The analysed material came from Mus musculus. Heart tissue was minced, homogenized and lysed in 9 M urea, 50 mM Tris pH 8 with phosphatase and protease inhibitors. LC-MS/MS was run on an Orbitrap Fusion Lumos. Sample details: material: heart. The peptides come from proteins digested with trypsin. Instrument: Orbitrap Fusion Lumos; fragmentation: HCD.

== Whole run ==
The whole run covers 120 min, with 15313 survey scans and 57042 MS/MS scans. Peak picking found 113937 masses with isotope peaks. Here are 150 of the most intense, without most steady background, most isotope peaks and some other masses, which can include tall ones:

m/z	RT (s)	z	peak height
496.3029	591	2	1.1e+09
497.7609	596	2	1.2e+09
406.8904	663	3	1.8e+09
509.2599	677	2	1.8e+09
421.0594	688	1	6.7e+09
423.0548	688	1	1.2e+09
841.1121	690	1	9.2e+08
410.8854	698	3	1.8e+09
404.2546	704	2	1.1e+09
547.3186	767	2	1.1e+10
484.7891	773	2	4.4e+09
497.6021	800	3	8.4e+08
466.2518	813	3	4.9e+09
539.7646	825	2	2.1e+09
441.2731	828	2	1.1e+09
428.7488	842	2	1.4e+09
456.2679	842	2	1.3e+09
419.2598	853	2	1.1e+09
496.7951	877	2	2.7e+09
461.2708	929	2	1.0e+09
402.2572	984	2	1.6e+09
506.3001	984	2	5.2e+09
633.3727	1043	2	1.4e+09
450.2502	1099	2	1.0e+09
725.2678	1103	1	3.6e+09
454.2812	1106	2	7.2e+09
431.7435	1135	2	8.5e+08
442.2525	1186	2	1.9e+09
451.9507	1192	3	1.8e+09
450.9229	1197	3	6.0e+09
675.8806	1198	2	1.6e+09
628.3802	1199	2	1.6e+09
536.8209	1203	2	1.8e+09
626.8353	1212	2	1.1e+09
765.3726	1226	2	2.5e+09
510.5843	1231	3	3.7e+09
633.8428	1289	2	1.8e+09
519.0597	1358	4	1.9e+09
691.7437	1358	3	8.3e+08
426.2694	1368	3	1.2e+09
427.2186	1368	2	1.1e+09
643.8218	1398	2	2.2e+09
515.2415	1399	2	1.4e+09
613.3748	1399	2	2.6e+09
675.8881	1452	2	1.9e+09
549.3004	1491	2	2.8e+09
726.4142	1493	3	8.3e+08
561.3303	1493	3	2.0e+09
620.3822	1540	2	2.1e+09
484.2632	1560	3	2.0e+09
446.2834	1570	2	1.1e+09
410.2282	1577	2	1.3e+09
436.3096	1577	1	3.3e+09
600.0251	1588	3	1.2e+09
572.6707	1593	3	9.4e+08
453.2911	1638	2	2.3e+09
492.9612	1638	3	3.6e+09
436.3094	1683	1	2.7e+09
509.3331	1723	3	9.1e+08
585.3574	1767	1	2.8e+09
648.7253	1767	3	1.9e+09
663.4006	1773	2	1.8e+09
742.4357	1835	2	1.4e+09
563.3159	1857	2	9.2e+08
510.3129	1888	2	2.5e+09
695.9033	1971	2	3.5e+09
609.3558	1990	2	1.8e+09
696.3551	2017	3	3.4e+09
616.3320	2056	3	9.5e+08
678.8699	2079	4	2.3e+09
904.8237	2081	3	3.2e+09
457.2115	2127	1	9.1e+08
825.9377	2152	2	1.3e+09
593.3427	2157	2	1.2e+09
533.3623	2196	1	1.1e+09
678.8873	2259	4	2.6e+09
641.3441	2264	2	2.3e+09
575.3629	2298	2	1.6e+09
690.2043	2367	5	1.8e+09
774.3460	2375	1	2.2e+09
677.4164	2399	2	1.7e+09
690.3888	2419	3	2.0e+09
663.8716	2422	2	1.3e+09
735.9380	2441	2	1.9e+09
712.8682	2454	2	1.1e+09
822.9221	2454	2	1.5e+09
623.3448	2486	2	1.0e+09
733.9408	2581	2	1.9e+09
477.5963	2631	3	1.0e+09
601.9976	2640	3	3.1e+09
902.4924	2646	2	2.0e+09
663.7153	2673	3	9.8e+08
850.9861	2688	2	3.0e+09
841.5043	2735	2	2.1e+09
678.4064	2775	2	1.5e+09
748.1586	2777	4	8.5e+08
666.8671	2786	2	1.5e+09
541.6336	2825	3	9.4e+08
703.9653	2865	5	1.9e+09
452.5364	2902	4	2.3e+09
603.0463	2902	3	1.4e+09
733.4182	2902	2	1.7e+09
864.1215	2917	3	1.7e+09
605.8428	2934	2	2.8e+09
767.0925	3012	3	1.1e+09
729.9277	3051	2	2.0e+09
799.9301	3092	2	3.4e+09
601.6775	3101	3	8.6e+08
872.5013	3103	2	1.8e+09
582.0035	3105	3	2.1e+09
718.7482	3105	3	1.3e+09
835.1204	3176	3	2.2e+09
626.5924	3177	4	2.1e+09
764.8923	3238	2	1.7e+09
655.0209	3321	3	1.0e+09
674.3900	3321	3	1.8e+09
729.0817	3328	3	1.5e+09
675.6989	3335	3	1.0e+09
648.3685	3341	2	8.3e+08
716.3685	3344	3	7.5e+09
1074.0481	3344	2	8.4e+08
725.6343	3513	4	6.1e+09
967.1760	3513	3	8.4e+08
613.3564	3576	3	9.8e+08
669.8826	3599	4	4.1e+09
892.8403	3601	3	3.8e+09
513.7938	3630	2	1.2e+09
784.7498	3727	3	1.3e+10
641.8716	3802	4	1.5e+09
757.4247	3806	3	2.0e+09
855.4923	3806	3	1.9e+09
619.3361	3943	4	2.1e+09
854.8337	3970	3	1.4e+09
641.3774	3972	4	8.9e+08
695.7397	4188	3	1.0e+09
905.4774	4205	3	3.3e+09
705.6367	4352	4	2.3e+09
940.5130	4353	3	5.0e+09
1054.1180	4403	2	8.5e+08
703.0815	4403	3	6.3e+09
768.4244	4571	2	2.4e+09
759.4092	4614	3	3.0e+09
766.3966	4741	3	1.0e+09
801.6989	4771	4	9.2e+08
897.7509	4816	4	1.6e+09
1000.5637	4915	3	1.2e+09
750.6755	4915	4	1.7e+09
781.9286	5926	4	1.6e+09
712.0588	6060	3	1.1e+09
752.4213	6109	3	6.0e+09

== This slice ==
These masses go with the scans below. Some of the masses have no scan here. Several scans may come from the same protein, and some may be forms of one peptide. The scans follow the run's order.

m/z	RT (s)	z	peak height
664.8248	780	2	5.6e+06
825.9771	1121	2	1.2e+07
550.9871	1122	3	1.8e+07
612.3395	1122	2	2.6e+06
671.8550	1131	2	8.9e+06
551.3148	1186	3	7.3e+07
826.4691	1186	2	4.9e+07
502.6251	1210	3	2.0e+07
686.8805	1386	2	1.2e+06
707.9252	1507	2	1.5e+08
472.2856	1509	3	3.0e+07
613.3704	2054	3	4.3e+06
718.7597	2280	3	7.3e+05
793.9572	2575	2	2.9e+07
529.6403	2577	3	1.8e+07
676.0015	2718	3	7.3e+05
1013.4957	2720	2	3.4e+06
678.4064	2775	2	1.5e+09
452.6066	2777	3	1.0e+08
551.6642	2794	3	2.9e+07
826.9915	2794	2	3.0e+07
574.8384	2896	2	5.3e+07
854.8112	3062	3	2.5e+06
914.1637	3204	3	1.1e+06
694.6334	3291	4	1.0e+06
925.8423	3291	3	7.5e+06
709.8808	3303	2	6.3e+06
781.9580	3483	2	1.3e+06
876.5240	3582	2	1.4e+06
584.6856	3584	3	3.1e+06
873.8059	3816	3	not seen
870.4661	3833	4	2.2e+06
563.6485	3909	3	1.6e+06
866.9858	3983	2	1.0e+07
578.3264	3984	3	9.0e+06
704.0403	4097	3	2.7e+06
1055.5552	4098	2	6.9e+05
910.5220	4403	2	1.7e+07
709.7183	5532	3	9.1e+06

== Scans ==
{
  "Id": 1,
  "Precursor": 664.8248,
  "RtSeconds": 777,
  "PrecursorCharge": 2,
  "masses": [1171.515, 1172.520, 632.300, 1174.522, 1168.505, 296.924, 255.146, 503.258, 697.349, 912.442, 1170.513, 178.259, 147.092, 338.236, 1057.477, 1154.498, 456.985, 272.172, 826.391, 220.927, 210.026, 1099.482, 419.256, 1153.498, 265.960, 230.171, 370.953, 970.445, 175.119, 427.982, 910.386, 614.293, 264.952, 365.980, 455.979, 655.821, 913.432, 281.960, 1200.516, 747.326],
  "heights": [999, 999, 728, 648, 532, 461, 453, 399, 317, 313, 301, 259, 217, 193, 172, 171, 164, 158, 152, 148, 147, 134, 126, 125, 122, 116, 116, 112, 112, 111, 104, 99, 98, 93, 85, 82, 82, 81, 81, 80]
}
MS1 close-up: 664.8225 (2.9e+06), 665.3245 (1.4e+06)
Peak labels: 175.119 = y1, 255.146 = y2-17, 272.172 = y2, 419.256 = b1, 503.258 = y5, 614.293 = y6-18, 632.300 = y6, 655.821 = prec-18(2+), 697.349 = b3, 747.326 = y7, 826.391 = b4, 910.386 = y8, 970.445 = b6, 1057.477 = b7
Candidate peptides:
1. [TMTpro]-NYDESGSPR - 0.99
Protein: COP9 signalosome complex subunit 2 (Cops2, P61202)

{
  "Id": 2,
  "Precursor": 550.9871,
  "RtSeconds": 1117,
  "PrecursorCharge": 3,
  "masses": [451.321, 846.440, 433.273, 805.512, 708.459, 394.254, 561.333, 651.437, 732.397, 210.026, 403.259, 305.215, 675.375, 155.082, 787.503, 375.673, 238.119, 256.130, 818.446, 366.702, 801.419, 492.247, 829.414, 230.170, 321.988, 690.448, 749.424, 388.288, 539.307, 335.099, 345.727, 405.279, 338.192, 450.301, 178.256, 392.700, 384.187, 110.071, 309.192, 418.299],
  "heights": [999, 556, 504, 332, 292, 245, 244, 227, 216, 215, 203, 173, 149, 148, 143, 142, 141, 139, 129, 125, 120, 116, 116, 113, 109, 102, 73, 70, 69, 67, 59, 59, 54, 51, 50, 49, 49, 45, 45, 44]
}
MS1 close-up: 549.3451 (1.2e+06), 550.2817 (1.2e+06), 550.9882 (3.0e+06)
Peak labels: 155.082 = internal-PG, 238.119 = internal-PGT-18, 256.130 = internal-PGT, 305.215 = whole tag, 345.727 = y4-18(2+), 394.254 = y5-18(2+), 403.259 = y5(2+), 405.279 = a1, 433.273 = b1, 451.321 = y1, 561.333 = b2, 651.437 = y3, 675.375 = b3, 690.448 = y4-18, 708.459 = y4, 732.397 = b4, 787.503 = y5-18, 805.512 = y5, 818.446 = a5, 829.414 = b5-17, 846.440 = b5
Candidate peptides:
1. [TMTpro]-QQNGNPGTVK[TMTpro] - 0.99
Protein: Isoform 3 of PDZ and LIM domain protein 5 (Pdlim5, Q8CI51-3)

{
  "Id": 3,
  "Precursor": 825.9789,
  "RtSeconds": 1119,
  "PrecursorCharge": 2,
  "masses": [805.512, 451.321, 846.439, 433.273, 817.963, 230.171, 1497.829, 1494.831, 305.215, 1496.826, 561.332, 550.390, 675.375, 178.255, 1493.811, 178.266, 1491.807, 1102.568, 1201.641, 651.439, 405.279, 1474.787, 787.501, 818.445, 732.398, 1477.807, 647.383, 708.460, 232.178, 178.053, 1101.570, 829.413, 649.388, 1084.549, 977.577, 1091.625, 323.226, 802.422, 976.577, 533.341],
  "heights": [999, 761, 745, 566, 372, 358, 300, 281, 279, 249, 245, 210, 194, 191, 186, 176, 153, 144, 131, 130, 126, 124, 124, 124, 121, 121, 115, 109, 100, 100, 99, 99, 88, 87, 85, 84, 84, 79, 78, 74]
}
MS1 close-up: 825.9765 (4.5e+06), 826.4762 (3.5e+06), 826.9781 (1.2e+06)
Same neutral mass as scan 2, at another charge and at about the same time. Shared peaks include that scan's b2, b3, b4, b5, y1, y3, y4 and y5.
Peak labels: 305.215 = whole tag, 405.279 = a1, 433.273 = b1, 451.321 = y1, 533.341 = a2, 550.390 = y2, 561.332 = b2, 647.383 = a3, 651.439 = y3, 675.375 = b3, 708.460 = y4, 732.398 = b4, 787.501 = y5-18, 805.512 = y5, 818.445 = a5, 829.413 = b5-17, 846.439 = b5, 976.577 = y7, 977.577 = y7 M+1, 1101.570 = b8
Candidate peptides:
1. [TMTpro]-QQNGNPGTVK[TMTpro] - 0.99
Protein: Isoform 3 of PDZ and LIM domain protein 5 (Pdlim5, Q8CI51-3)

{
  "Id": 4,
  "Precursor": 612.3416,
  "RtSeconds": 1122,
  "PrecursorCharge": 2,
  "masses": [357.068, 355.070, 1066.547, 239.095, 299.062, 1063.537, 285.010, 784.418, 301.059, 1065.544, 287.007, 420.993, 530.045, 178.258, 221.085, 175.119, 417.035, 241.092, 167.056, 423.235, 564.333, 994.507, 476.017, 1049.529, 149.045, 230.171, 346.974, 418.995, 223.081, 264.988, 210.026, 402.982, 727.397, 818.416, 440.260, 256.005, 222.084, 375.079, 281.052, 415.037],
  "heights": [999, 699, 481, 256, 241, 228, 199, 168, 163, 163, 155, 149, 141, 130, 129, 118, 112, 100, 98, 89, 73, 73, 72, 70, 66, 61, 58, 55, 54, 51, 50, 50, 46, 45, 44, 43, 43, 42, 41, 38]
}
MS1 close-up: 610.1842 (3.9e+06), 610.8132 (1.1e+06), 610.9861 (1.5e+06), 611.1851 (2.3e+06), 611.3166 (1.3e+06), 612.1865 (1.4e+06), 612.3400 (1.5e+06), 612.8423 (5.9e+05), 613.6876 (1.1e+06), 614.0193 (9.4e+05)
Peak labels: 175.119 = y1, 423.235 = y4-17, 440.260 = y4, 564.333 = b3, 727.397 = b4, 784.418 = b5, 818.416 = y8
Candidate peptides:
1. [TMTpro]-TSAYGPPAR - 0.90
Protein: WW domain-binding protein 11 (Wbp11, Q923D5)

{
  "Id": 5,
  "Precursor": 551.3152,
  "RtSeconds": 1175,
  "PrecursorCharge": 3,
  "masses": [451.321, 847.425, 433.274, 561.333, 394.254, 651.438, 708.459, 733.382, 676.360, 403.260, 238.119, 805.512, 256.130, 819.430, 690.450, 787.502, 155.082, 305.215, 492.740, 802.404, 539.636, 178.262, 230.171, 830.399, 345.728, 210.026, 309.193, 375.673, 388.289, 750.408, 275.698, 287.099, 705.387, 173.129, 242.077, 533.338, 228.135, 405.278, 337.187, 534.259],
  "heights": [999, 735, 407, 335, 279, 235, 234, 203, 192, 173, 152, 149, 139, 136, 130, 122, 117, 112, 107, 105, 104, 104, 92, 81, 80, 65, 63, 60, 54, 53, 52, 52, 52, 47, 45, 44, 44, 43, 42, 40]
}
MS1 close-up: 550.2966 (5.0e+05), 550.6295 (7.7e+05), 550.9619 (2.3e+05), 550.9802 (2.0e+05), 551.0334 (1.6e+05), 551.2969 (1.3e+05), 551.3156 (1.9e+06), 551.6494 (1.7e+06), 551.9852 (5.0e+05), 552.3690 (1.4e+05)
Against scan 3, this peptide measures about 0.98 Da heavier. Shared peaks include that scan's b1, b2, y1, y3, y4 and y5. Shifted by that mass: that scan's b3 to 676.360, b4 to 733.382, b5 to 847.425.
Peak labels: 155.082 = internal-PG, 238.119 = internal-PGT-18, 256.130 = internal-PGT, 275.698 = y2(2+), 287.099 = internal-N[Deamidated]GN, 305.215 = whole tag, 345.728 = y4-18(2+), 394.254 = y5-18(2+), 403.260 = y5(2+), 405.278 = a1, 433.274 = b1, 451.321 = y1, 533.338 = a2, 561.333 = b2, 651.438 = y3, 676.360 = b3, 690.450 = y4-18, 705.387 = a4, 708.459 = y4, 733.382 = b4, 787.502 = y5-18, 805.512 = y5, 819.430 = a5, 830.399 = b5-17, 847.425 = b5
Candidate peptides:
1. [TMTpro]-QQN[Deamidated]GNPGTVK[TMTpro] - 0.99
Protein: Isoform 3 of PDZ and LIM domain protein 5 (Pdlim5, Q8CI51-3)

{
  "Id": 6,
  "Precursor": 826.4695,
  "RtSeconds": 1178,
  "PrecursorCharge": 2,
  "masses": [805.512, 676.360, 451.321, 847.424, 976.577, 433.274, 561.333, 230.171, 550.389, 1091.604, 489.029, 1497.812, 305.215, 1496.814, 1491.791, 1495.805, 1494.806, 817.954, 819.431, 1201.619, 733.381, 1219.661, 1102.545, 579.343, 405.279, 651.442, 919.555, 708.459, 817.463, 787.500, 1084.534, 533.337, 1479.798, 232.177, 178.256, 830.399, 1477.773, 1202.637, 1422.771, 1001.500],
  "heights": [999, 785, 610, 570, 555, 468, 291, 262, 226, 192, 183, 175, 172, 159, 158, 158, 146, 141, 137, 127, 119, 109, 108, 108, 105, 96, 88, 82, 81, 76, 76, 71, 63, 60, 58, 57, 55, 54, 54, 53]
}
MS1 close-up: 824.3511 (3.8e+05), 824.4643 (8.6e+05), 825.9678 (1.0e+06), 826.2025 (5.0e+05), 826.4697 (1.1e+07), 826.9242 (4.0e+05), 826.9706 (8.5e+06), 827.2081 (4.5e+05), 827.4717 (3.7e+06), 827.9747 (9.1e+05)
The same neutral mass as scan 5, in a different charge state and at about the same time. Recurring here: scan 5's b2, b3, b4, b5, y1, y3, y4 and y5.
Peak labels: 305.215 = whole tag, 405.279 = a1, 433.274 = b1, 451.321 = y1, 533.337 = a2, 550.389 = y2, 561.333 = b2, 651.442 = y3, 676.360 = b3, 708.459 = y4, 733.381 = b4, 787.500 = y5-18, 805.512 = y5, 817.463 = prec-18(2+), 817.954 = prec-17(2+), 819.431 = a5, 830.399 = b5-17, 847.424 = b5, 919.555 = y6, 976.577 = y7, 1001.500 = b7, 1084.534 = b8-18, 1091.604 = y8, 1102.545 = b8, 1201.619 = b9, 1202.637 = y9-17, 1219.661 = y9
Candidate peptides:
1. [TMTpro]-QQN[Deamidated]GNPGTVK[TMTpro] - 0.99
Protein: Isoform 3 of PDZ and LIM domain protein 5 (Pdlim5, Q8CI51-3)

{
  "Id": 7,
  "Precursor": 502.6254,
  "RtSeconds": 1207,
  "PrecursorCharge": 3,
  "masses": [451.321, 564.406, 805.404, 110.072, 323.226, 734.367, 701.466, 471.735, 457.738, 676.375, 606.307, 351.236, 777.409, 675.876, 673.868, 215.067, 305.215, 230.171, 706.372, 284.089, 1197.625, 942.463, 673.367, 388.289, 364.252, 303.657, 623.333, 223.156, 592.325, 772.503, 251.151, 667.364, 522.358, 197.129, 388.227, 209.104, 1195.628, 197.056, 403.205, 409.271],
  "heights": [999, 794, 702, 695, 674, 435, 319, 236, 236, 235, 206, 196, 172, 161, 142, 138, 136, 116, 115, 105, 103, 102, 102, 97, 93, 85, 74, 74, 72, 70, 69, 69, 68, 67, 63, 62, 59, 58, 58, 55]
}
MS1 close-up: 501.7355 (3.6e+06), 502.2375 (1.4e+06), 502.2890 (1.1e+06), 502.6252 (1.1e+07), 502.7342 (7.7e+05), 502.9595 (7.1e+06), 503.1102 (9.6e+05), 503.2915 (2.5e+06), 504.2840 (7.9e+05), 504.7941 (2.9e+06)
Peak labels: no assignments
Candidate peptides: no peptide assigned

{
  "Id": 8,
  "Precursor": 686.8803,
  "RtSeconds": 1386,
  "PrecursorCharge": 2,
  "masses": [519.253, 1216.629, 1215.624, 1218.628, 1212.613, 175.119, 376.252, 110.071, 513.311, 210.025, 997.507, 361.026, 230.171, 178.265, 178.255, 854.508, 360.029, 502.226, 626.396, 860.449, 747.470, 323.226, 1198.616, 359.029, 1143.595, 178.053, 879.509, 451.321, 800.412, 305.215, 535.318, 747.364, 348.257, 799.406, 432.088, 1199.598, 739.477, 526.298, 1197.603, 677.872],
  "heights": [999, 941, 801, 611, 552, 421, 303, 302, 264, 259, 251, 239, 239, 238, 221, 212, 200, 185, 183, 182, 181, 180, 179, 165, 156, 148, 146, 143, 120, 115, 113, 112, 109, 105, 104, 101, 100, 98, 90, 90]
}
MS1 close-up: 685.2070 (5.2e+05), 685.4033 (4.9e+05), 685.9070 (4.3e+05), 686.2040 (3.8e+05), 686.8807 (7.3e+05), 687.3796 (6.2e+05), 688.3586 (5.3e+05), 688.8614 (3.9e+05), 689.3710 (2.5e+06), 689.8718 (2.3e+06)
Peak labels: 110.071 = imm H, 175.119 = y1, 305.215 = whole tag, 348.257 = a1, 376.252 = b1, 502.226 = y4-17, 513.311 = b2, 519.253 = y4, 526.298 = b7-18(2+), 626.396 = b3, 677.872 = prec-18(2+), 739.477 = b4, 747.364 = y6, 854.508 = b5, 860.449 = y7, 997.507 = y8
Candidate peptides:
1. [TMTpro]-AHLLDNTER - 0.99
Protein: Vesicle transport through interaction with t-SNAREs homolog 1A (Vti1a, O89116)

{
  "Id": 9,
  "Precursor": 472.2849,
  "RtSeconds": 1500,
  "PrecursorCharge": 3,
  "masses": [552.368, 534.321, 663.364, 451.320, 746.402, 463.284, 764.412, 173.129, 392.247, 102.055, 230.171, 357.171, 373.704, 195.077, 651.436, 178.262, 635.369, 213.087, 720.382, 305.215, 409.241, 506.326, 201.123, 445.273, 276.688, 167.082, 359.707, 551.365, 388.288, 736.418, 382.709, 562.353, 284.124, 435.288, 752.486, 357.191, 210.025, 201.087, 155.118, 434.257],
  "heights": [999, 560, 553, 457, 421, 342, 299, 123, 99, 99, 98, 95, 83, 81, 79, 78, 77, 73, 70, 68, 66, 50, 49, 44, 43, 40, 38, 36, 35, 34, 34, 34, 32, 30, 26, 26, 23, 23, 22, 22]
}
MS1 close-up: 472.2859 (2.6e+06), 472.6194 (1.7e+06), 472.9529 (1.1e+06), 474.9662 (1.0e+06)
Peak labels: 102.055 = imm E, 173.129 = internal-TV-28, 201.087 = internal-AE, 201.123 = internal-TV, 276.688 = y2(2+), 305.215 = whole tag, 392.247 = b1, 435.288 = a2, 445.273 = b2-18, 451.320 = y1, 463.284 = b2, 506.326 = a3, 534.321 = b3, 552.368 = y2, 635.369 = a4, 651.436 = y3, 663.364 = b4, 736.418 = a5, 746.402 = b5-18, 752.486 = y4, 764.412 = b5
Candidate peptides:
1. [TMTpro]-SAAETVTK[TMTpro] - 0.99
Protein: 10 kDa heat shock protein, mitochondrial (Hspe1, Q64433)

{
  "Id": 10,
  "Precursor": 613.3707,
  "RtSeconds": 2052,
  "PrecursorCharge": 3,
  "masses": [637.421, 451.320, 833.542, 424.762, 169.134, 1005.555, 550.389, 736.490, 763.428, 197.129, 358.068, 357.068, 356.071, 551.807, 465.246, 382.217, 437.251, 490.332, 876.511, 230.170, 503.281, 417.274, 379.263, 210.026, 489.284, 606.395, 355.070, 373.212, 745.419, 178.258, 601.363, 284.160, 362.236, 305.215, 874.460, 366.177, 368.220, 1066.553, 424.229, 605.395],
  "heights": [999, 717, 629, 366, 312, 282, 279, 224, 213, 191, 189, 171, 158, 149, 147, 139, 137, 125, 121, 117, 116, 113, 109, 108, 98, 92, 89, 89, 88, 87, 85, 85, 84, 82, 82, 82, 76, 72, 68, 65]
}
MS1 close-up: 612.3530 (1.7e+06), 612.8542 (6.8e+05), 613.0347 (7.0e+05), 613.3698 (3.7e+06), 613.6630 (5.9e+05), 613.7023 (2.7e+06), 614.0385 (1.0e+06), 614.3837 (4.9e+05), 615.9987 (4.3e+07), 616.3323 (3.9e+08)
Peak labels: 169.134 = internal-PV-28, 197.129 = internal-PV, 284.160 = internal-PVS, 305.215 = whole tag, 373.212 = b5-18(2+), 382.217 = b5(2+), 417.274 = y5(2+), 451.320 = y1, 490.332 = b2, 503.281 = b7(2+), 550.389 = y2, 551.807 = b8(2+), 637.421 = y3, 736.490 = y4, 745.419 = b5-18, 763.428 = b5, 833.542 = y5, 876.511 = b6, 1005.555 = b7
Candidate peptides:
1. GK[TMTpro]SGEIEPVSVK[TMTpro] - 0.99
Protein: 10 kDa heat shock protein, mitochondrial (Hspe1, Q64433)

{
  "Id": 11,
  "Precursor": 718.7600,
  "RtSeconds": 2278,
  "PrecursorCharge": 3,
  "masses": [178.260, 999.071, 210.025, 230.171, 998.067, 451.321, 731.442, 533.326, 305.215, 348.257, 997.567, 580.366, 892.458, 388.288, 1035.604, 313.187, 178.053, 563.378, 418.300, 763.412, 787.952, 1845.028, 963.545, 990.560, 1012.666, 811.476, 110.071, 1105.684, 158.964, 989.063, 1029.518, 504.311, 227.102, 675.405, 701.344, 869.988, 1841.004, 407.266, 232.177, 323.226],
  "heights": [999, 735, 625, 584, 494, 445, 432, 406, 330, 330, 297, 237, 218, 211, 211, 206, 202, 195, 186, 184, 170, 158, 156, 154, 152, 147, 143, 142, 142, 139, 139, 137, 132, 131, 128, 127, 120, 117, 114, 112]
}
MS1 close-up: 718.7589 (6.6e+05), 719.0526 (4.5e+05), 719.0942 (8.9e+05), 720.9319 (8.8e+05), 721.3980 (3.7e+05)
Peak labels: 110.071 = imm H, 305.215 = whole tag, 418.300 = b1, 451.321 = y1, 533.326 = b2, 563.378 = y4(2+), 580.366 = y2, 763.412 = b4, 787.952 = b8(2+), 811.476 = y8(2+), 892.458 = b5, 1012.666 = y3, 1029.518 = b6
Candidate peptides:
1. [TMTpro]-LDTEEHLK[TMTpro]EK[TMTpro] - 0.99
Protein: Polyribonucleotide nucleotidyltransferase 1, mitochondrial (Pnpt1, Q8K1R3)

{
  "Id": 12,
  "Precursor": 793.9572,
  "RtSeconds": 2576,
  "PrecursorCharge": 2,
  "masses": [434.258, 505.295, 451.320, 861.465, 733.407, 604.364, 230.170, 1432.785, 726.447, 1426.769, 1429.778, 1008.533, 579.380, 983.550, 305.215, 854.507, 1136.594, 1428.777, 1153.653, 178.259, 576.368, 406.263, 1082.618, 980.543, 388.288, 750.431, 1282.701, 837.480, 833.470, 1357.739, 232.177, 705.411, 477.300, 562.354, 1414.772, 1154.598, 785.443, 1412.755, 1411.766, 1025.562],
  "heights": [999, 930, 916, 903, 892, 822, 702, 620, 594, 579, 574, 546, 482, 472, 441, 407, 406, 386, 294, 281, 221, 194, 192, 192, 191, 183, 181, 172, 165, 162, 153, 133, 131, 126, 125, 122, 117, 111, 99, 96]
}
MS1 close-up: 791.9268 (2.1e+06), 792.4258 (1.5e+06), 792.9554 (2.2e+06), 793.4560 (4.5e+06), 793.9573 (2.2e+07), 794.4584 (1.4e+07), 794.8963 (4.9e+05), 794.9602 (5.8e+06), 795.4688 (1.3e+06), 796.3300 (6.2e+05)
Peak labels: 305.215 = whole tag, 406.263 = a1, 434.258 = b1, 451.320 = y1, 477.300 = a2, 505.295 = b2, 562.354 = y2-17, 576.368 = a3, 579.380 = y2, 604.364 = b3, 705.411 = a4, 726.447 = y3, 733.407 = b4, 785.443 = prec-17(2+), 833.470 = a5, 837.480 = y4-17, 854.507 = y4, 861.465 = b5, 980.543 = a6, 983.550 = y5, 1008.533 = b6, 1082.618 = y6, 1136.594 = b7, 1153.653 = y7
Candidate peptides:
1. [TMTpro]-EAVEQFQK[TMTpro] - 0.99
Protein: Apolipoprotein A-IV (Apoa4, P06728)

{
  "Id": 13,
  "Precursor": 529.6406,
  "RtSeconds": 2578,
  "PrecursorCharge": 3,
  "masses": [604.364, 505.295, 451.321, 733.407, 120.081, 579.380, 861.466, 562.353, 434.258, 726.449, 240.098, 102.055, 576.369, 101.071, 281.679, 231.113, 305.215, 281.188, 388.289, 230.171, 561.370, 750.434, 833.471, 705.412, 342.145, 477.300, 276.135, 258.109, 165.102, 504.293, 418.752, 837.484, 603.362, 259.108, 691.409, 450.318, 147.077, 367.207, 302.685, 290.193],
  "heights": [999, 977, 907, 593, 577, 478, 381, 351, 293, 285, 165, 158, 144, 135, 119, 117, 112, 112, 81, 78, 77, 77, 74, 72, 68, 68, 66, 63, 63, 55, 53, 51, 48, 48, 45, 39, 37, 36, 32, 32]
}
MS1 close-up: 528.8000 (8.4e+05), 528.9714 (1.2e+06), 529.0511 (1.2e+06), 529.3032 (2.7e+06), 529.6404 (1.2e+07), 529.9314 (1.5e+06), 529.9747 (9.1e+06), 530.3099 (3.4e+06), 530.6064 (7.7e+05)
Same neutral mass as scan 12, in a different charge state and at about the same time. The peaks in common include scan 12's b1, b2, b3, b4, b5, y1, y2 and y3.
Peak labels: 101.071 = imm Q, 102.055 = imm E, 120.081 = imm F, 240.098 = internal-EQ-18, 258.109 = internal-EQ, 276.135 = internal-QF, 281.679 = y2-17(2+), 290.193 = y2(2+), 305.215 = whole tag, 434.258 = b1, 451.321 = y1, 477.300 = a2, 505.295 = b2, 561.370 = y2-18, 562.353 = y2-17, 576.369 = a3, 579.380 = y2, 604.364 = b3, 705.412 = a4, 726.449 = y3, 733.407 = b4, 833.471 = a5, 837.484 = y4-17, 861.466 = b5
Candidate peptides:
1. [TMTpro]-EAVEQFQK[TMTpro] - 0.99
Protein: Apolipoprotein A-IV (Apoa4, P06728)

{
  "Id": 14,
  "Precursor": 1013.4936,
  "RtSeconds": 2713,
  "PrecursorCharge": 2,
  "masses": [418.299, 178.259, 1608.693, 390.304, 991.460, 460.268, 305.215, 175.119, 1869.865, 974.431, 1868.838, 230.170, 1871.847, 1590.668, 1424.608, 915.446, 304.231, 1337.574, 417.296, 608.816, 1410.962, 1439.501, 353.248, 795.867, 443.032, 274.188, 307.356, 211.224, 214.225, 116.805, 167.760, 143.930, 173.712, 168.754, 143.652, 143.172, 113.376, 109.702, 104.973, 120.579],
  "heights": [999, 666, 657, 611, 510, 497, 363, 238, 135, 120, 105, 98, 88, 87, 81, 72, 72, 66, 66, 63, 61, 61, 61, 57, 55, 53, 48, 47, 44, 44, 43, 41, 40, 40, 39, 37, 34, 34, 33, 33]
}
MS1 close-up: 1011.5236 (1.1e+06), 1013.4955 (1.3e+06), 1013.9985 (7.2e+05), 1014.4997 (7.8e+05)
Peak labels: 175.119 = y1, 274.188 = y2, 305.215 = whole tag, 390.304 = a1, 418.299 = b1, 460.268 = y3, 974.431 = y9-17, 991.460 = y9, 1337.574 = y13, 1424.608 = y14, 1590.668 = y16-18, 1608.693 = y16
Candidate peptides:
1. [TMTpro]-LPSSSSGDQSGSGDWVR - 0.90
Protein: Beta-sarcoglycan (Sgcb, P82349)

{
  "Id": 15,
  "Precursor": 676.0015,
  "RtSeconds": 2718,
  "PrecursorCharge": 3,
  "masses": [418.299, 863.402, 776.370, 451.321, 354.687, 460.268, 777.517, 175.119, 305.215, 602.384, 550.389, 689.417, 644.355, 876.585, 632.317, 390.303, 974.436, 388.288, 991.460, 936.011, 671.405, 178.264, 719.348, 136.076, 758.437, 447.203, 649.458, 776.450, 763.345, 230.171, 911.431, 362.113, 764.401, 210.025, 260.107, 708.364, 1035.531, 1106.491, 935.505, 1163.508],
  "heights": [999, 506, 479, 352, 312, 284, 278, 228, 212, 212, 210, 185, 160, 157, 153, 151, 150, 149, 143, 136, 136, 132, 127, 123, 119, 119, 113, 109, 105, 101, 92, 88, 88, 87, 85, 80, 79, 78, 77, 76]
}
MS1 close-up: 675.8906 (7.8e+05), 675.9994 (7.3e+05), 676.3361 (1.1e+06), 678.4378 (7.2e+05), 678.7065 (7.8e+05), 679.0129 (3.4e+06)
The same neutral mass as scan 14, in a different charge state and at about the same time. Recurring here: that scan's b1, y1, y3 and y9.
Peak labels: 175.119 = y1, 305.215 = whole tag, 390.303 = a1, 418.299 = b1, 460.268 = y3, 602.384 = b3, 632.317 = y5, 671.405 = b4-18, 689.417 = b4, 719.348 = y6, 758.437 = b5-18, 776.370 = y7, 776.450 = b5, 863.402 = y8, 974.436 = y9-17, 991.460 = y9, 1035.531 = b8, 1106.491 = y10, 1163.508 = y11
Candidate peptides:
1. [TMTpro]-LPSSSSGDQSGSGDWVR - 0.99
Protein: Beta-sarcoglycan (Sgcb, P82349)

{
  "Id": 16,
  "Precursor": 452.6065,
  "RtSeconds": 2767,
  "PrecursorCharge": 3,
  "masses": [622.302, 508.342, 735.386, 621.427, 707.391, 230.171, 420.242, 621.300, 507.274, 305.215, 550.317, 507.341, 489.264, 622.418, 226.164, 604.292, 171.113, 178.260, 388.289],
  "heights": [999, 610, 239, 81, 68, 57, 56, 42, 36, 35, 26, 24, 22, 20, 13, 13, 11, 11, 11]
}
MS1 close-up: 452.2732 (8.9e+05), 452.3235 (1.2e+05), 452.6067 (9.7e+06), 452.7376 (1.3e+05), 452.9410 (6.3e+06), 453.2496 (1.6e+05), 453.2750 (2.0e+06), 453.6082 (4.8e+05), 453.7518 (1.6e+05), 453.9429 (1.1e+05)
Peak labels: 171.113 = internal-LG, 226.164 = y1(2+), 305.215 = whole tag, 420.242 = b1, 489.264 = b2-18, 507.274 = b2, 508.342 = y2, 604.292 = b3-18, 621.427 = y3, 622.302 = b3, 707.391 = a4, 735.386 = b4
Candidate peptides:
1. [TMTpro]-DSDILGK[TMTpro] - 0.99
Protein: 10 kDa heat shock protein, mitochondrial (Hspe1, Q64433)

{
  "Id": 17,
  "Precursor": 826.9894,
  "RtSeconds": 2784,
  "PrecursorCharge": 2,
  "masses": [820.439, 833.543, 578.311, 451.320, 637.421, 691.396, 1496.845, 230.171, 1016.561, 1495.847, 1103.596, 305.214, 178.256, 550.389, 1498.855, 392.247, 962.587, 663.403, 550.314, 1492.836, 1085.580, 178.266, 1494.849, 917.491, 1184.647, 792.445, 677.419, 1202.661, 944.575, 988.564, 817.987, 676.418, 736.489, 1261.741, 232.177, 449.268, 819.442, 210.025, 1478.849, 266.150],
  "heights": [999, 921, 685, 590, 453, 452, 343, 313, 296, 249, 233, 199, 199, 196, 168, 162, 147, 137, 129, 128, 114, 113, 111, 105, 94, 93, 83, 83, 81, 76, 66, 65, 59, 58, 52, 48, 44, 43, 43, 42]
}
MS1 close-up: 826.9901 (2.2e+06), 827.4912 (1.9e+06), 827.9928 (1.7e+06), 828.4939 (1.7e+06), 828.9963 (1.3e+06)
Relative to scan 10, the neutral mass is about 185.13 Da lighter. The peaks in common include scan 10's y1, y2, y3, y4 and y5. Moved by the same mass: scan 10's b5 to 578.311 (b3 here), b6 to 691.396 (b4 here), b7 to 820.439 (b5 here).
Peak labels: 305.214 = whole tag, 392.247 = b1, 449.268 = b2, 451.320 = y1, 550.314 = a3, 550.389 = y2, 578.311 = b3, 637.421 = y3, 663.403 = a4, 691.396 = b4, 736.489 = y4, 792.445 = a5, 817.987 = prec-18(2+), 820.439 = b5, 833.543 = y5, 917.491 = b6, 944.575 = y6-18, 962.587 = y6, 988.564 = a7, 1016.561 = b7, 1085.580 = b8-18, 1103.596 = b8, 1184.647 = b9-18, 1202.661 = b9, 1261.741 = y9
Candidate peptides:
1. [TMTpro]-SGEIEPVSVK[TMTpro] - 0.99
Protein: 10 kDa heat shock protein, mitochondrial (Hspe1, Q64433)

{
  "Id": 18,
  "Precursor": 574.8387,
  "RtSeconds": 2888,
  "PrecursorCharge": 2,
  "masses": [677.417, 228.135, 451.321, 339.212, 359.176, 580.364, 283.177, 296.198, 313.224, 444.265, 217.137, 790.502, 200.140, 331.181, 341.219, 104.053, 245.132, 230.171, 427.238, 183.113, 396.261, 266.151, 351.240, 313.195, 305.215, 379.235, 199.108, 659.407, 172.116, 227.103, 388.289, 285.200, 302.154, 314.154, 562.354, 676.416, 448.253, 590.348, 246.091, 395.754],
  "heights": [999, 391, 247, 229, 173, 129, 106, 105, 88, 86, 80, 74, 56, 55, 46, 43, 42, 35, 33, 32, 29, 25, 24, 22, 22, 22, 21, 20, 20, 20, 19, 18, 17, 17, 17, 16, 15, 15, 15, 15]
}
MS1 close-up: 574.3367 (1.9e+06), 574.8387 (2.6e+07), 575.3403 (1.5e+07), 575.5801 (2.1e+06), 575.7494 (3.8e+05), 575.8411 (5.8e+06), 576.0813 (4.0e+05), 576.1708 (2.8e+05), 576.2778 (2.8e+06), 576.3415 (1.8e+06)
Peak labels: 104.053 = imm M, 199.108 = internal-PE-28, 200.140 = a3, 217.137 = internal-IM-28, 227.103 = internal-PE, 228.135 = b3, 245.132 = internal-IM, 302.154 = internal-GIM, 305.215 = whole tag, 331.181 = a4, 359.176 = b4, 395.754 = y4(2+), 451.321 = y1, 562.354 = y2-18, 580.364 = y2, 659.407 = y3-18, 677.417 = y3, 790.502 = y4
Candidate peptides:
1. GGIMLPEK[TMTpro] - 0.99
Protein: 10 kDa heat shock protein, mitochondrial (Hspe1, Q64433)

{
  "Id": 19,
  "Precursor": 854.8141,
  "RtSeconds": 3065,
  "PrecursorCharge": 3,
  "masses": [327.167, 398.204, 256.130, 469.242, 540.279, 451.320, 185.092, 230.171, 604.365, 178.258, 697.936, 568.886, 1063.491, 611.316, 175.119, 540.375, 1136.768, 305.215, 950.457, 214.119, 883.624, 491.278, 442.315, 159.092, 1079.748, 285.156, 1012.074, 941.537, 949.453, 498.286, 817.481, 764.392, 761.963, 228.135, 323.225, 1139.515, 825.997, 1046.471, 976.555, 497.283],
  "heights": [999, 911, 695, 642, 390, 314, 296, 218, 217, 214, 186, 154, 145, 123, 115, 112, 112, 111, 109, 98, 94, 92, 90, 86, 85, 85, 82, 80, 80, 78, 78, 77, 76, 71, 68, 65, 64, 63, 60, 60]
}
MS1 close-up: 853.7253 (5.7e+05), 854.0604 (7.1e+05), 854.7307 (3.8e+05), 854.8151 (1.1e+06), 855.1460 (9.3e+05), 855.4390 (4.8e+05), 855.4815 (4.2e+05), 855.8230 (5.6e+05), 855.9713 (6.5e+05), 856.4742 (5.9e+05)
Peak labels: 185.092 = b2, 214.119 = internal-AAA, 228.135 = a3, 256.130 = b3, 285.156 = internal-AAAA, 305.215 = whole tag, 327.167 = b4, 398.204 = b5, 442.315 = y2(2+), 451.320 = y1, 469.242 = b6, 540.279 = b7, 540.375 = y4(2+), 568.886 = y5(2+), 611.316 = b8, 697.936 = y8(2+), 761.963 = y9(2+), 817.481 = y10-17(2+), 825.997 = y10(2+), 883.624 = y2, 976.555 = y13(2+), 1012.074 = y14(2+), 1079.748 = y4, 1136.768 = y5
Candidate peptides:
1. [Acetyl]-AAAAAAAAATEQQGSNGPVK[TMTpro]K[TMTpro] - 0.99
Protein: Beta-sarcoglycan (Sgcb, P82349)
Apparently also in the isolation window: [TMTpro]-EGIC[Carbamidomethyl]GSC[Carbamidomethyl]AMNINGGNTLAC[Carbamidomethyl]TR (3+), giving 175.119 = y1, 491.278 = b2, 604.365 = b3, 764.392 = b4, 949.453 = y9, 1063.491 = y10, 1139.515 = b8

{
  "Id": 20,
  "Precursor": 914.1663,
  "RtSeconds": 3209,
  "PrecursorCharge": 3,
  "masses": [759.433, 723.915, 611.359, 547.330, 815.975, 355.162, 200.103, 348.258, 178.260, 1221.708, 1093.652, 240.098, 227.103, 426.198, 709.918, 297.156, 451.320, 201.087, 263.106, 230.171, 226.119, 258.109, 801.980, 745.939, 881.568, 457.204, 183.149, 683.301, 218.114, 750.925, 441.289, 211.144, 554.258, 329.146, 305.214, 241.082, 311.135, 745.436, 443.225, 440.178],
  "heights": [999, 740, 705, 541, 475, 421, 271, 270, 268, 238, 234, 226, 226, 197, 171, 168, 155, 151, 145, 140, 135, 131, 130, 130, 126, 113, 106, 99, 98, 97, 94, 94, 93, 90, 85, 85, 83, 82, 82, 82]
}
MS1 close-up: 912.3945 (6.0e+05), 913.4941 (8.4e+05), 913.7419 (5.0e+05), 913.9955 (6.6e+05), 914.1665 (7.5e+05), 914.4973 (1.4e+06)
Peak labels: 183.149 = internal-LP-28, 200.103 = y2-18, 201.087 = y2-17, 211.144 = internal-LP, 218.114 = y2, 226.119 = internal-QP, 227.103 = internal-PE, 240.098 = internal-EQ-18, 258.109 = internal-EQ, 297.156 = internal-PQA, 305.214 = whole tag, 329.146 = y3-18, 355.162 = internal-PEQ, 426.198 = internal-PEQA, 441.289 = b3(2+), 457.204 = y4-18, 547.330 = b5(2+), 554.258 = internal-PEQAQ, 611.359 = b6(2+), 683.301 = internal-PEQAQE, 723.915 = b8(2+), 750.925 = b9-17(2+), 759.433 = b9(2+), 815.975 = b10(2+), 881.568 = b3, 1093.652 = b5, 1221.708 = b6
Candidate peptides:
1. [TMTpro]-K[TMTpro]GSPDQPQALPLPEQAQEQA - 0.90
Protein: Apolipoprotein A-IV (Apoa4, P06728)

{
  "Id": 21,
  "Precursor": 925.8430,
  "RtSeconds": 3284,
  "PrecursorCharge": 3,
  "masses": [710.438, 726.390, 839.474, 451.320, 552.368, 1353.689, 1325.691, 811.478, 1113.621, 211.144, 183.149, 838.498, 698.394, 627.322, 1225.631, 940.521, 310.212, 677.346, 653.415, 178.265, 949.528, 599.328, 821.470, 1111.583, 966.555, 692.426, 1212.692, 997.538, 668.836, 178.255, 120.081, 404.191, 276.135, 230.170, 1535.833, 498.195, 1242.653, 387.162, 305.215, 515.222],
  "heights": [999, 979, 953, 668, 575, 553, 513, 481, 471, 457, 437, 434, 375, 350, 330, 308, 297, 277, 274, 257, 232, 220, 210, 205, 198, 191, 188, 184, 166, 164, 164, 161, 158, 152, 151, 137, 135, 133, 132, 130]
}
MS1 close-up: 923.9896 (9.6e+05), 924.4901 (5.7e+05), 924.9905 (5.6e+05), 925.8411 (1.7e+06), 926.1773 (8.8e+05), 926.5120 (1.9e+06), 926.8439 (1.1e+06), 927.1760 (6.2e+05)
Peak labels: 120.081 = imm F, 183.149 = internal-PI-28, 211.144 = internal-PI, 276.135 = internal-FQ, 305.215 = whole tag, 310.212 = internal-PIV, 387.162 = internal-TGNN, 404.191 = internal-FQQ, 451.320 = y1, 552.368 = y2, 599.328 = a5, 627.322 = b5, 653.415 = y3, 668.836 = b12-17(2+), 677.346 = b12(2+), 692.426 = y4-18, 698.394 = a6, 710.438 = y4, 726.390 = b6, 811.478 = a7, 821.470 = b7-18, 838.498 = y5, 839.474 = b7, 940.521 = b8, 949.528 = y6-17, 966.555 = y6, 997.538 = b9, 1111.583 = b10, 1113.621 = y7, 1212.692 = y8, 1225.631 = b11, 1325.691 = a12, 1353.689 = b12
Candidate peptides:
1. RNENLVITGNNQPIVFQQGTTK[TMTpro] - 0.99
Protein: Beta-sarcoglycan (Sgcb, P82349)

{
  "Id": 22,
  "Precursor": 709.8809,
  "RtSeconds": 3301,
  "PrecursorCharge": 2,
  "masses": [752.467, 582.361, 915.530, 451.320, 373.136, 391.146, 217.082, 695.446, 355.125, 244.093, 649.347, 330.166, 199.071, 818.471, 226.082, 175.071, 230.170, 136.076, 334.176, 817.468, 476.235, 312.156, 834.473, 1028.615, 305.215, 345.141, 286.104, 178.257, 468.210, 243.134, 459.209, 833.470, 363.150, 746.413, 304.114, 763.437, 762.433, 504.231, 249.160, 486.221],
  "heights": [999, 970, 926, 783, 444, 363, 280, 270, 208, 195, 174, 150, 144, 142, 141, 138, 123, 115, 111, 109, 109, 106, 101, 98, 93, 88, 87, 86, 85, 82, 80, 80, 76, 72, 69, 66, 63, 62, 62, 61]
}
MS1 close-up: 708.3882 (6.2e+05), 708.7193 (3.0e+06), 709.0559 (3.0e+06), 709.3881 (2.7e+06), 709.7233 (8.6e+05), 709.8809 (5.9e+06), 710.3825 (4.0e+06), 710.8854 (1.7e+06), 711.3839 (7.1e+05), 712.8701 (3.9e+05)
Peak labels: 136.076 = imm Y, 175.071 = b2, 199.071 = internal-SE-18, 217.082 = internal-SE, 243.134 = internal-EI, 244.093 = b3-18, 286.104 = internal-SSE-18, 304.114 = internal-SSE, 305.215 = whole tag, 312.156 = internal-SEI-18, 330.166 = internal-SEI, 334.176 = internal-IYG, 363.150 = a4, 373.136 = b4-18, 391.146 = b4, 451.320 = y1, 476.235 = a5, 486.221 = b5-18, 504.231 = b5, 582.361 = y2, 695.446 = y3, 752.467 = y4, 915.530 = y5, 1028.615 = y6
Candidate peptides:
1. SSSEIYGLMK[TMTpro] - 0.99
Protein: Glycerol kinase (Gk, Q64516)

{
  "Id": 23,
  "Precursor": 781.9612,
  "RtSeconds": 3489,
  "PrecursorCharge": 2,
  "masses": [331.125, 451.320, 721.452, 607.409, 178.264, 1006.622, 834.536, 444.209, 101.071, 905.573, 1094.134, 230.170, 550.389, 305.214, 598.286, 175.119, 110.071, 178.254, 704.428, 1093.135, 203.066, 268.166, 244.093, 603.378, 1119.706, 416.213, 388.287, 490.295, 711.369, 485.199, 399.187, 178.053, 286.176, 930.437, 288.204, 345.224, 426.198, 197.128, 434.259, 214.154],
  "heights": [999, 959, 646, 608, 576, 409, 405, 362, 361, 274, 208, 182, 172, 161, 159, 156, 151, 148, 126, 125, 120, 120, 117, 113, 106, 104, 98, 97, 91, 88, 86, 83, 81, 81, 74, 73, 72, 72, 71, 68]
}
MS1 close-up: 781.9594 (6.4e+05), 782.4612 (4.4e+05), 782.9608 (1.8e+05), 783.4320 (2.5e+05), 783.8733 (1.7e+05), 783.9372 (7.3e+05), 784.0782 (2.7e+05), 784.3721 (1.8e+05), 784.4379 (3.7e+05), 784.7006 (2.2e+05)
Peak labels: 101.071 = imm Q, 203.066 = b2, 244.093 = internal-DQ, 268.166 = internal-ITA-18, 286.176 = internal-ITA, 305.214 = whole tag, 331.125 = b3, 416.213 = a4, 426.198 = b4-18, 444.209 = b4, 451.320 = y1, 550.389 = y2, 607.409 = y3, 704.428 = y4-17, 711.369 = b7-18, 721.452 = y4, 834.536 = y5, 905.573 = y6, 1006.622 = y7, 1119.706 = y8
Candidate peptides:
1. SDQIITAINGVK[TMTpro] - 0.99
Protein: Polyribonucleotide nucleotidyltransferase 1, mitochondrial (Pnpt1, Q8K1R3)

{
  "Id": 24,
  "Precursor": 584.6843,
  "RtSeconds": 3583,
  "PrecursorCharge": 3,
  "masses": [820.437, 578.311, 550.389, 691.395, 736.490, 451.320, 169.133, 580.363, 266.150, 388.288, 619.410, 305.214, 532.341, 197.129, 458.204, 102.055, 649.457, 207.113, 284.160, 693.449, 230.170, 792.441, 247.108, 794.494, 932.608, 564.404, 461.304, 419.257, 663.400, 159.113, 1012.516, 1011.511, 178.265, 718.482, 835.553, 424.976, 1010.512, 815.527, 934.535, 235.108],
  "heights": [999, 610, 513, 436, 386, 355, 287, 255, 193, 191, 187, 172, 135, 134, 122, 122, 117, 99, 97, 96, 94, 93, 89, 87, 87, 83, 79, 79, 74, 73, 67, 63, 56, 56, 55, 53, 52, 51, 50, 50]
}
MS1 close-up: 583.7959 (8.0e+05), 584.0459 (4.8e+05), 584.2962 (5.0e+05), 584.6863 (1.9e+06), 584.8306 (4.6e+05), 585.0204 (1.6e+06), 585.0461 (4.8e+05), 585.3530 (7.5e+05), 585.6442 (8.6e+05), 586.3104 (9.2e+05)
Relative to scan 17, the neutral mass is about 99.07 Da heavier. Recurring here: scan 17's b3, b4 and b5. Moved by the same mass: scan 17's y1 to 550.389 (y2 here), y2 to 649.457 (y3 here), y3 to 736.490 (y4 here), y4 to 835.553 (y5 here), y5 to 932.608 (y6 here).
Peak labels: 102.055 = imm E, 169.133 = internal-PV-28, 197.129 = internal-PV, 266.150 = internal-PVS-18, 284.160 = internal-PVS, 305.214 = whole tag, 550.389 = y2, 578.311 = b3, 619.410 = internal-SVK[TMTpro], 649.457 = y3, 663.400 = a4, 691.395 = b4, 718.482 = y4-18, 736.490 = y4, 792.441 = a5, 815.527 = internal-PVSVK[TMTpro], 820.437 = b5, 835.553 = y5, 932.608 = y6
Candidate peptides:
1. [TMTpro]-SGEIEPVSVK[TMTpro]V - 0.99
Protein: 10 kDa heat shock protein, mitochondrial (Hspe1, Q64433)

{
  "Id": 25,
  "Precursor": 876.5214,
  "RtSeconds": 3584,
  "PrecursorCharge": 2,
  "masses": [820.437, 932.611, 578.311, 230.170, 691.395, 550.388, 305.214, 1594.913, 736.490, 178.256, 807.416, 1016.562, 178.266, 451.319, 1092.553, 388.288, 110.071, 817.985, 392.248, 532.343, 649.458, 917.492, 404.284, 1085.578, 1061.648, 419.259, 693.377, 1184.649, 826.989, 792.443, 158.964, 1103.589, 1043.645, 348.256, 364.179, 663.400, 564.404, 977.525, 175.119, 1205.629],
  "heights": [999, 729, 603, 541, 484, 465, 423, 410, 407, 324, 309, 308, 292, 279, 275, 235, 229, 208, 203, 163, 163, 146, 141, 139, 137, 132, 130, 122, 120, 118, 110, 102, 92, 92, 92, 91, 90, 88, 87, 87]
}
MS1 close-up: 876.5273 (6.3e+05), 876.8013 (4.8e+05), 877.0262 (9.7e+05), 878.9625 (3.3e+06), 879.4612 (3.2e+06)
The same neutral mass as scan 24, in a different charge state and at about the same time. The peaks in common include that scan's b3, b4, b5, y2, y3, y4 and y6.
Peak labels: 305.214 = whole tag, 392.248 = b1, 550.388 = y2, 578.311 = b3, 649.458 = y3, 663.400 = a4, 691.395 = b4, 736.490 = y4, 792.443 = a5, 817.985 = b10(2+), 820.437 = b5, 917.492 = b6, 932.611 = y6, 1016.562 = b7, 1043.645 = y7-18, 1061.648 = y7, 1085.578 = b8-18, 1103.589 = b8, 1184.649 = b9-18
Candidate peptides:
1. [TMTpro]-SGEIEPVSVK[TMTpro]V - 0.99
Protein: 10 kDa heat shock protein, mitochondrial (Hspe1, Q64433)

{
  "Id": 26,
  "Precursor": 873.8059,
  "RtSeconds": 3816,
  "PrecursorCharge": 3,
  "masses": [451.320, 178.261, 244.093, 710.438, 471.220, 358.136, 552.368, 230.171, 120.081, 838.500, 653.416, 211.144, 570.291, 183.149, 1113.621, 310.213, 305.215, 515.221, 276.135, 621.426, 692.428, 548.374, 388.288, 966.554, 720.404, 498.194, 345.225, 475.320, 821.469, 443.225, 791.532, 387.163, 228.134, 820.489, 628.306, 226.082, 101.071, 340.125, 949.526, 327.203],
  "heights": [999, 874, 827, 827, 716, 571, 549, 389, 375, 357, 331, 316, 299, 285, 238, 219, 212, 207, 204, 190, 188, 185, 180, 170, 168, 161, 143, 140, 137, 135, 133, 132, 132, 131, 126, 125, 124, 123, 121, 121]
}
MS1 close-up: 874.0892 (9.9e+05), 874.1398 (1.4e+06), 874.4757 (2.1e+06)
Against scan 21, this peptide measures about 156.11 Da lighter. The peaks in common include scan 21's y1, y2, y3, y4, y5, y6 and y7. Moved by the same mass: scan 21's b5 to 471.220 (b4 here), b6 to 570.291 (b5 here).
Peak labels: 101.071 = imm Q, 120.081 = imm F, 183.149 = internal-PI-28, 211.144 = internal-PI, 226.082 = b2-18, 228.134 = internal-NL, 244.093 = b2, 276.135 = internal-FQ, 305.215 = whole tag, 310.213 = internal-PIV, 327.203 = internal-NLV, 340.125 = b3-18, 358.136 = b3, 387.163 = internal-TGNN, 443.225 = a4, 451.320 = y1, 471.220 = b4, 552.368 = y2, 570.291 = b5, 653.416 = y3, 692.428 = y4-18, 710.438 = y4, 820.489 = y5-18, 821.469 = y5-17, 838.500 = y5, 949.526 = y6-17, 966.554 = y6, 1113.621 = y7
Candidate peptides:
1. NENLVITGNNQPIVFQQGTTK[TMTpro] - 0.99
Protein: Beta-sarcoglycan (Sgcb, P82349)

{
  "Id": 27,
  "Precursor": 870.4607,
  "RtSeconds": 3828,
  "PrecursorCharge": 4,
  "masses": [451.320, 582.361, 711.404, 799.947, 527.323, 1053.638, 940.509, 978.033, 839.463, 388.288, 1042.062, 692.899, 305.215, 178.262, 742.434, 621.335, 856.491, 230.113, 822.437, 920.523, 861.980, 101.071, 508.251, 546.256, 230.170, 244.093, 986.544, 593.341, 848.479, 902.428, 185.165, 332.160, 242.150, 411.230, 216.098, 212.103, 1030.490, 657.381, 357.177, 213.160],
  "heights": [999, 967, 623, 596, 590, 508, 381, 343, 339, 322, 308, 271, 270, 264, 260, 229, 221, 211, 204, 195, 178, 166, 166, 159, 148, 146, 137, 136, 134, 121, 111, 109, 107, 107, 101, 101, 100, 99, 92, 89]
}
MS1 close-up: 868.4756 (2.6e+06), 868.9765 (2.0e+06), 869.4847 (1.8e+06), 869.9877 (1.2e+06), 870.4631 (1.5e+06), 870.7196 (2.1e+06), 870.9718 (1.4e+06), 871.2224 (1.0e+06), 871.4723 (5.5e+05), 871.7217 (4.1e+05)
Peak labels: 101.071 = imm Q, 212.103 = internal-TQ-18, 216.098 = internal-NT, 230.113 = internal-TQ, 242.150 = b2, 244.093 = internal-QD, 305.215 = whole tag, 332.160 = internal-PYA, 357.177 = internal-DLQ, 411.230 = y4-18(2+), 451.320 = y1, 508.251 = b4, 527.323 = b6(2+), 546.256 = internal-PYAVD, 582.361 = y2, 593.341 = a5, 621.335 = b5, 657.381 = b8(2+), 692.899 = b9(2+), 711.404 = y3, 742.434 = b10(2+), 799.947 = b11(2+), 822.437 = y4-17, 839.463 = y4, 856.491 = b12(2+), 920.523 = b13(2+), 940.509 = y5, 978.033 = b14(2+), 1042.062 = b15(2+), 1053.638 = b6
Candidate peptides:
1. LQEHLK[TMTpro]PYAVDLQDQINTQTQEMK[TMTpro] - 0.90
Protein: Apolipoprotein A-IV (Apoa4, P06728)

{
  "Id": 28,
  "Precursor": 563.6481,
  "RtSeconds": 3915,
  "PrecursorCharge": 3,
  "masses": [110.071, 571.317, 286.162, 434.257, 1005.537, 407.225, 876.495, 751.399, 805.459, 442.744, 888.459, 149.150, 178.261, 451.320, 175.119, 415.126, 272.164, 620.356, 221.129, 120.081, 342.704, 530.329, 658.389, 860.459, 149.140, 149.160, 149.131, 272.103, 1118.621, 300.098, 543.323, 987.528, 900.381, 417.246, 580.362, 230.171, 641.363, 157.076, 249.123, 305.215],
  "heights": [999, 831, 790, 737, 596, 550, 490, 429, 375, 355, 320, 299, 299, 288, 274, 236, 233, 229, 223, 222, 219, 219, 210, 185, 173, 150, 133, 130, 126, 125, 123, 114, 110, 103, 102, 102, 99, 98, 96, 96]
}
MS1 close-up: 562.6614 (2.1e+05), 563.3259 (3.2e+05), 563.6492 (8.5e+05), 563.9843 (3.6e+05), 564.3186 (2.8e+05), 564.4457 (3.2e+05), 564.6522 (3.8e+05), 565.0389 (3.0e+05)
Peak labels: 110.071 = imm H, 120.081 = imm F, 175.119 = y1, 286.162 = b2(2+), 305.215 = whole tag, 342.704 = b3(2+), 407.225 = b4(2+), 417.246 = y3, 434.257 = b1, 442.744 = b5(2+), 530.329 = y4, 543.323 = a2, 571.317 = b2, 641.363 = y5-17, 658.389 = y5, 805.459 = y6, 876.495 = y7, 987.528 = y8-18, 1005.537 = y8, 1118.621 = y9
Candidate peptides:
1. [TMTpro]-EHLEAFQLLER - 0.99
Protein: Tyrosine 3-monooxygenase (Th, P24529)

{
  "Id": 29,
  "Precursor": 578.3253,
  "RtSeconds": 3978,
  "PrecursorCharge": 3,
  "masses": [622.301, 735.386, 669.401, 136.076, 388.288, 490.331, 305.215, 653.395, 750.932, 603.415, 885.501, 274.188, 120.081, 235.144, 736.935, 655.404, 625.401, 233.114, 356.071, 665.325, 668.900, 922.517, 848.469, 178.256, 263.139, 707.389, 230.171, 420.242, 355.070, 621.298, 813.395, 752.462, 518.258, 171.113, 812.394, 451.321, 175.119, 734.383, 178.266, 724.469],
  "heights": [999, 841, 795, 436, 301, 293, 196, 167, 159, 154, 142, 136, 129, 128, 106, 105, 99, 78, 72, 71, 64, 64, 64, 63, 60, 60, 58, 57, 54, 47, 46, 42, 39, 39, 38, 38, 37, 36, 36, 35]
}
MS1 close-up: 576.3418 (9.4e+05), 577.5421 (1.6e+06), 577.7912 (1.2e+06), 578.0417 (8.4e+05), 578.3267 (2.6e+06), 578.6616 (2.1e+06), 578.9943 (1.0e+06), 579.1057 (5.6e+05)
Against scan 16, this peptide measures about 377.16 Da heavier. Shared peaks include scan 16's b1, b3 and b4. Moved by the same mass: that scan's y2 to 885.501 (y5 here).
Peak labels: 136.076 = imm Y, 171.113 = internal-LG, 233.114 = y2, 235.144 = internal-YV-28, 263.139 = internal-YV, 305.215 = whole tag, 420.242 = b1, 490.331 = internal-GK[TMTpro], 603.415 = internal-LGK[TMTpro], 622.301 = b3, 653.395 = internal-GK[TMTpro]Y, 669.401 = b7(2+), 707.389 = a4, 735.386 = b4, 750.932 = b8(2+), 752.462 = internal-GK[TMTpro]YV, 848.469 = b5, 885.501 = y5
Candidate peptides:
1. [TMTpro]-DSDILGK[TMTpro]YVD - 0.99
Protein: 10 kDa heat shock protein, mitochondrial (Hspe1, Q64433)

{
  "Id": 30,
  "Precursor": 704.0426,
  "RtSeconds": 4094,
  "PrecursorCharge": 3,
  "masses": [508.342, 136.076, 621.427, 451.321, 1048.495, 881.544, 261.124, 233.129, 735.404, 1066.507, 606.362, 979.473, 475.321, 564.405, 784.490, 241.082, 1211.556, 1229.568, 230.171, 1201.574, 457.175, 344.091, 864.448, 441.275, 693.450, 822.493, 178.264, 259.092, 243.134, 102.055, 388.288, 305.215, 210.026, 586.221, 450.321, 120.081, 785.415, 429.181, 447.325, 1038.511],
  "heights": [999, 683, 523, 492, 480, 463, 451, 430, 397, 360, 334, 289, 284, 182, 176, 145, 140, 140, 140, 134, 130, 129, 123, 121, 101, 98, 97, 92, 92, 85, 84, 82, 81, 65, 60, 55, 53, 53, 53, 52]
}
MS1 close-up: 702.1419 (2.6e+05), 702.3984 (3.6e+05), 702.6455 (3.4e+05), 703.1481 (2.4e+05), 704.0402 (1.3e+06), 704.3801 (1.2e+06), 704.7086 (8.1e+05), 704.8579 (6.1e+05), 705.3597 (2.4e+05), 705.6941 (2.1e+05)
Peak labels: 102.055 = imm E, 136.076 = imm Y, 233.129 = internal-YP-28, 241.082 = internal-EE-18, 259.092 = internal-EE, 261.124 = internal-YP, 305.215 = whole tag, 441.275 = y5(2+), 447.325 = a2, 451.321 = y1, 475.321 = b2, 508.342 = y2, 606.362 = b3, 621.427 = y3, 735.404 = b4, 784.490 = y4, 864.448 = b5, 881.544 = y5, 979.473 = b6, 1038.511 = a7, 1048.495 = b7-18, 1066.507 = b7, 1201.574 = a8, 1211.556 = b8-18, 1229.568 = b8
Candidate peptides:
1. [TMTpro]-GIMEEDSYPYIGK[TMTpro] - 0.99
Protein: Pro-cathepsin H (Ctsh, P49935)

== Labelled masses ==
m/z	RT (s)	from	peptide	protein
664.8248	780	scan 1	[TMTpro]-NYDESGSPR	Cops2
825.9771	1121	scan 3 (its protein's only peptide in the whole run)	[TMTpro]-QQNGNPGTVK[TMTpro]	Pdlim5 (rests on one peptide)
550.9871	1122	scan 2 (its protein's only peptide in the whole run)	[TMTpro]-QQNGNPGTVK[TMTpro]	Pdlim5 (rests on one peptide)
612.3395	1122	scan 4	[TMTpro]-TSAYGPPAR	Wbp11
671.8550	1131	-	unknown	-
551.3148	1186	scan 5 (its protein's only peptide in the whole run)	[TMTpro]-QQN[Deamidated]GNPGTVK[TMTpro]	Pdlim5 (rests on one peptide)
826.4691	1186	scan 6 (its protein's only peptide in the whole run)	[TMTpro]-QQN[Deamidated]GNPGTVK[TMTpro]	Pdlim5 (rests on one peptide)
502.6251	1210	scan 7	unknown	-
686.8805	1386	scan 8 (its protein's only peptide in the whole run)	[TMTpro]-AHLLDNTER	Vti1a (rests on one peptide)
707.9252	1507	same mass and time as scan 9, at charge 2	[TMTpro]-SAAETVTK[TMTpro]	Hspe1
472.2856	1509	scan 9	[TMTpro]-SAAETVTK[TMTpro]	Hspe1
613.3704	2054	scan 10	GK[TMTpro]SGEIEPVSVK[TMTpro]	Hspe1
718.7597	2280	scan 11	[TMTpro]-LDTEEHLK[TMTpro]EK[TMTpro]	Pnpt1
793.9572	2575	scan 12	[TMTpro]-EAVEQFQK[TMTpro]	Apoa4
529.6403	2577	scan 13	[TMTpro]-EAVEQFQK[TMTpro]	Apoa4
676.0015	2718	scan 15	[TMTpro]-LPSSSSGDQSGSGDWVR	Sgcb
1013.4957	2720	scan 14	[TMTpro]-LPSSSSGDQSGSGDWVR	Sgcb
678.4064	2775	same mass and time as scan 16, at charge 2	[TMTpro]-DSDILGK[TMTpro]	Hspe1
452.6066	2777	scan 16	[TMTpro]-DSDILGK[TMTpro]	Hspe1
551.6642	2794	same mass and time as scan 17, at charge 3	[TMTpro]-SGEIEPVSVK[TMTpro]	Hspe1
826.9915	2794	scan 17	[TMTpro]-SGEIEPVSVK[TMTpro]	Hspe1
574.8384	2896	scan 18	GGIMLPEK[TMTpro]	Hspe1
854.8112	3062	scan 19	[Acetyl]-AAAAAAAAATEQQGSNGPVK[TMTpro]K[TMTpro]	Sgcb
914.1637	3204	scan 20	[TMTpro]-K[TMTpro]GSPDQPQALPLPEQAQEQA	Apoa4
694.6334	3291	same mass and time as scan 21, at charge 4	RNENLVITGNNQPIVFQQGTTK[TMTpro]	Sgcb
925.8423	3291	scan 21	RNENLVITGNNQPIVFQQGTTK[TMTpro]	Sgcb
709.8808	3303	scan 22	SSSEIYGLMK[TMTpro]	Gk
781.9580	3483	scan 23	SDQIITAINGVK[TMTpro]	Pnpt1
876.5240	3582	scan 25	[TMTpro]-SGEIEPVSVK[TMTpro]V	Hspe1
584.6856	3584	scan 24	[TMTpro]-SGEIEPVSVK[TMTpro]V	Hspe1
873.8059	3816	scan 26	NENLVITGNNQPIVFQQGTTK[TMTpro]	Sgcb
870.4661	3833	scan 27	LQEHLK[TMTpro]PYAVDLQDQINTQTQEMK[TMTpro]	Apoa4
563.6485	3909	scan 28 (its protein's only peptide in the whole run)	[TMTpro]-EHLEAFQLLER	Th (rests on one peptide)
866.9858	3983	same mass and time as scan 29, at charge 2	[TMTpro]-DSDILGK[TMTpro]YVD	Hspe1
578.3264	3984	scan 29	[TMTpro]-DSDILGK[TMTpro]YVD	Hspe1
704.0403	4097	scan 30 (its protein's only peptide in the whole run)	[TMTpro]-GIMEEDSYPYIGK[TMTpro]	Ctsh (rests on one peptide)
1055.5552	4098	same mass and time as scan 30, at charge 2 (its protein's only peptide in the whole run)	[TMTpro]-GIMEEDSYPYIGK[TMTpro]	Ctsh (rests on one peptide)
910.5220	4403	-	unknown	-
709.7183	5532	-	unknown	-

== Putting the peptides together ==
- Scans 9, 10, 16, 17, 18, 24, 25 and 29: 7 peptides of 10 kDa heat shock protein, mitochondrial (Hspe1, Q64433). These scans cover residues 21-36, 55-67 and 93-102 of its 102 residues.
- Scans 11 and 23: 2 peptides of Polyribonucleotide nucleotidyltransferase 1, mitochondrial (Pnpt1, Q8K1R3). These scans cover residues 318-327 and 408-419 of its 783 residues.
- Scans 12, 13, 20 and 27: 3 peptides of Apolipoprotein A-IV (Apoa4, P06728). These scans cover residues 44-51, 131-154 and 361-380 of its 395 residues.
- Scans 14, 15, 19, 21 and 26: 4 peptides of Beta-sarcoglycan (Sgcb, P82349). These scans cover residues 2-22, 133-154 and 270-286 of its 320 residues.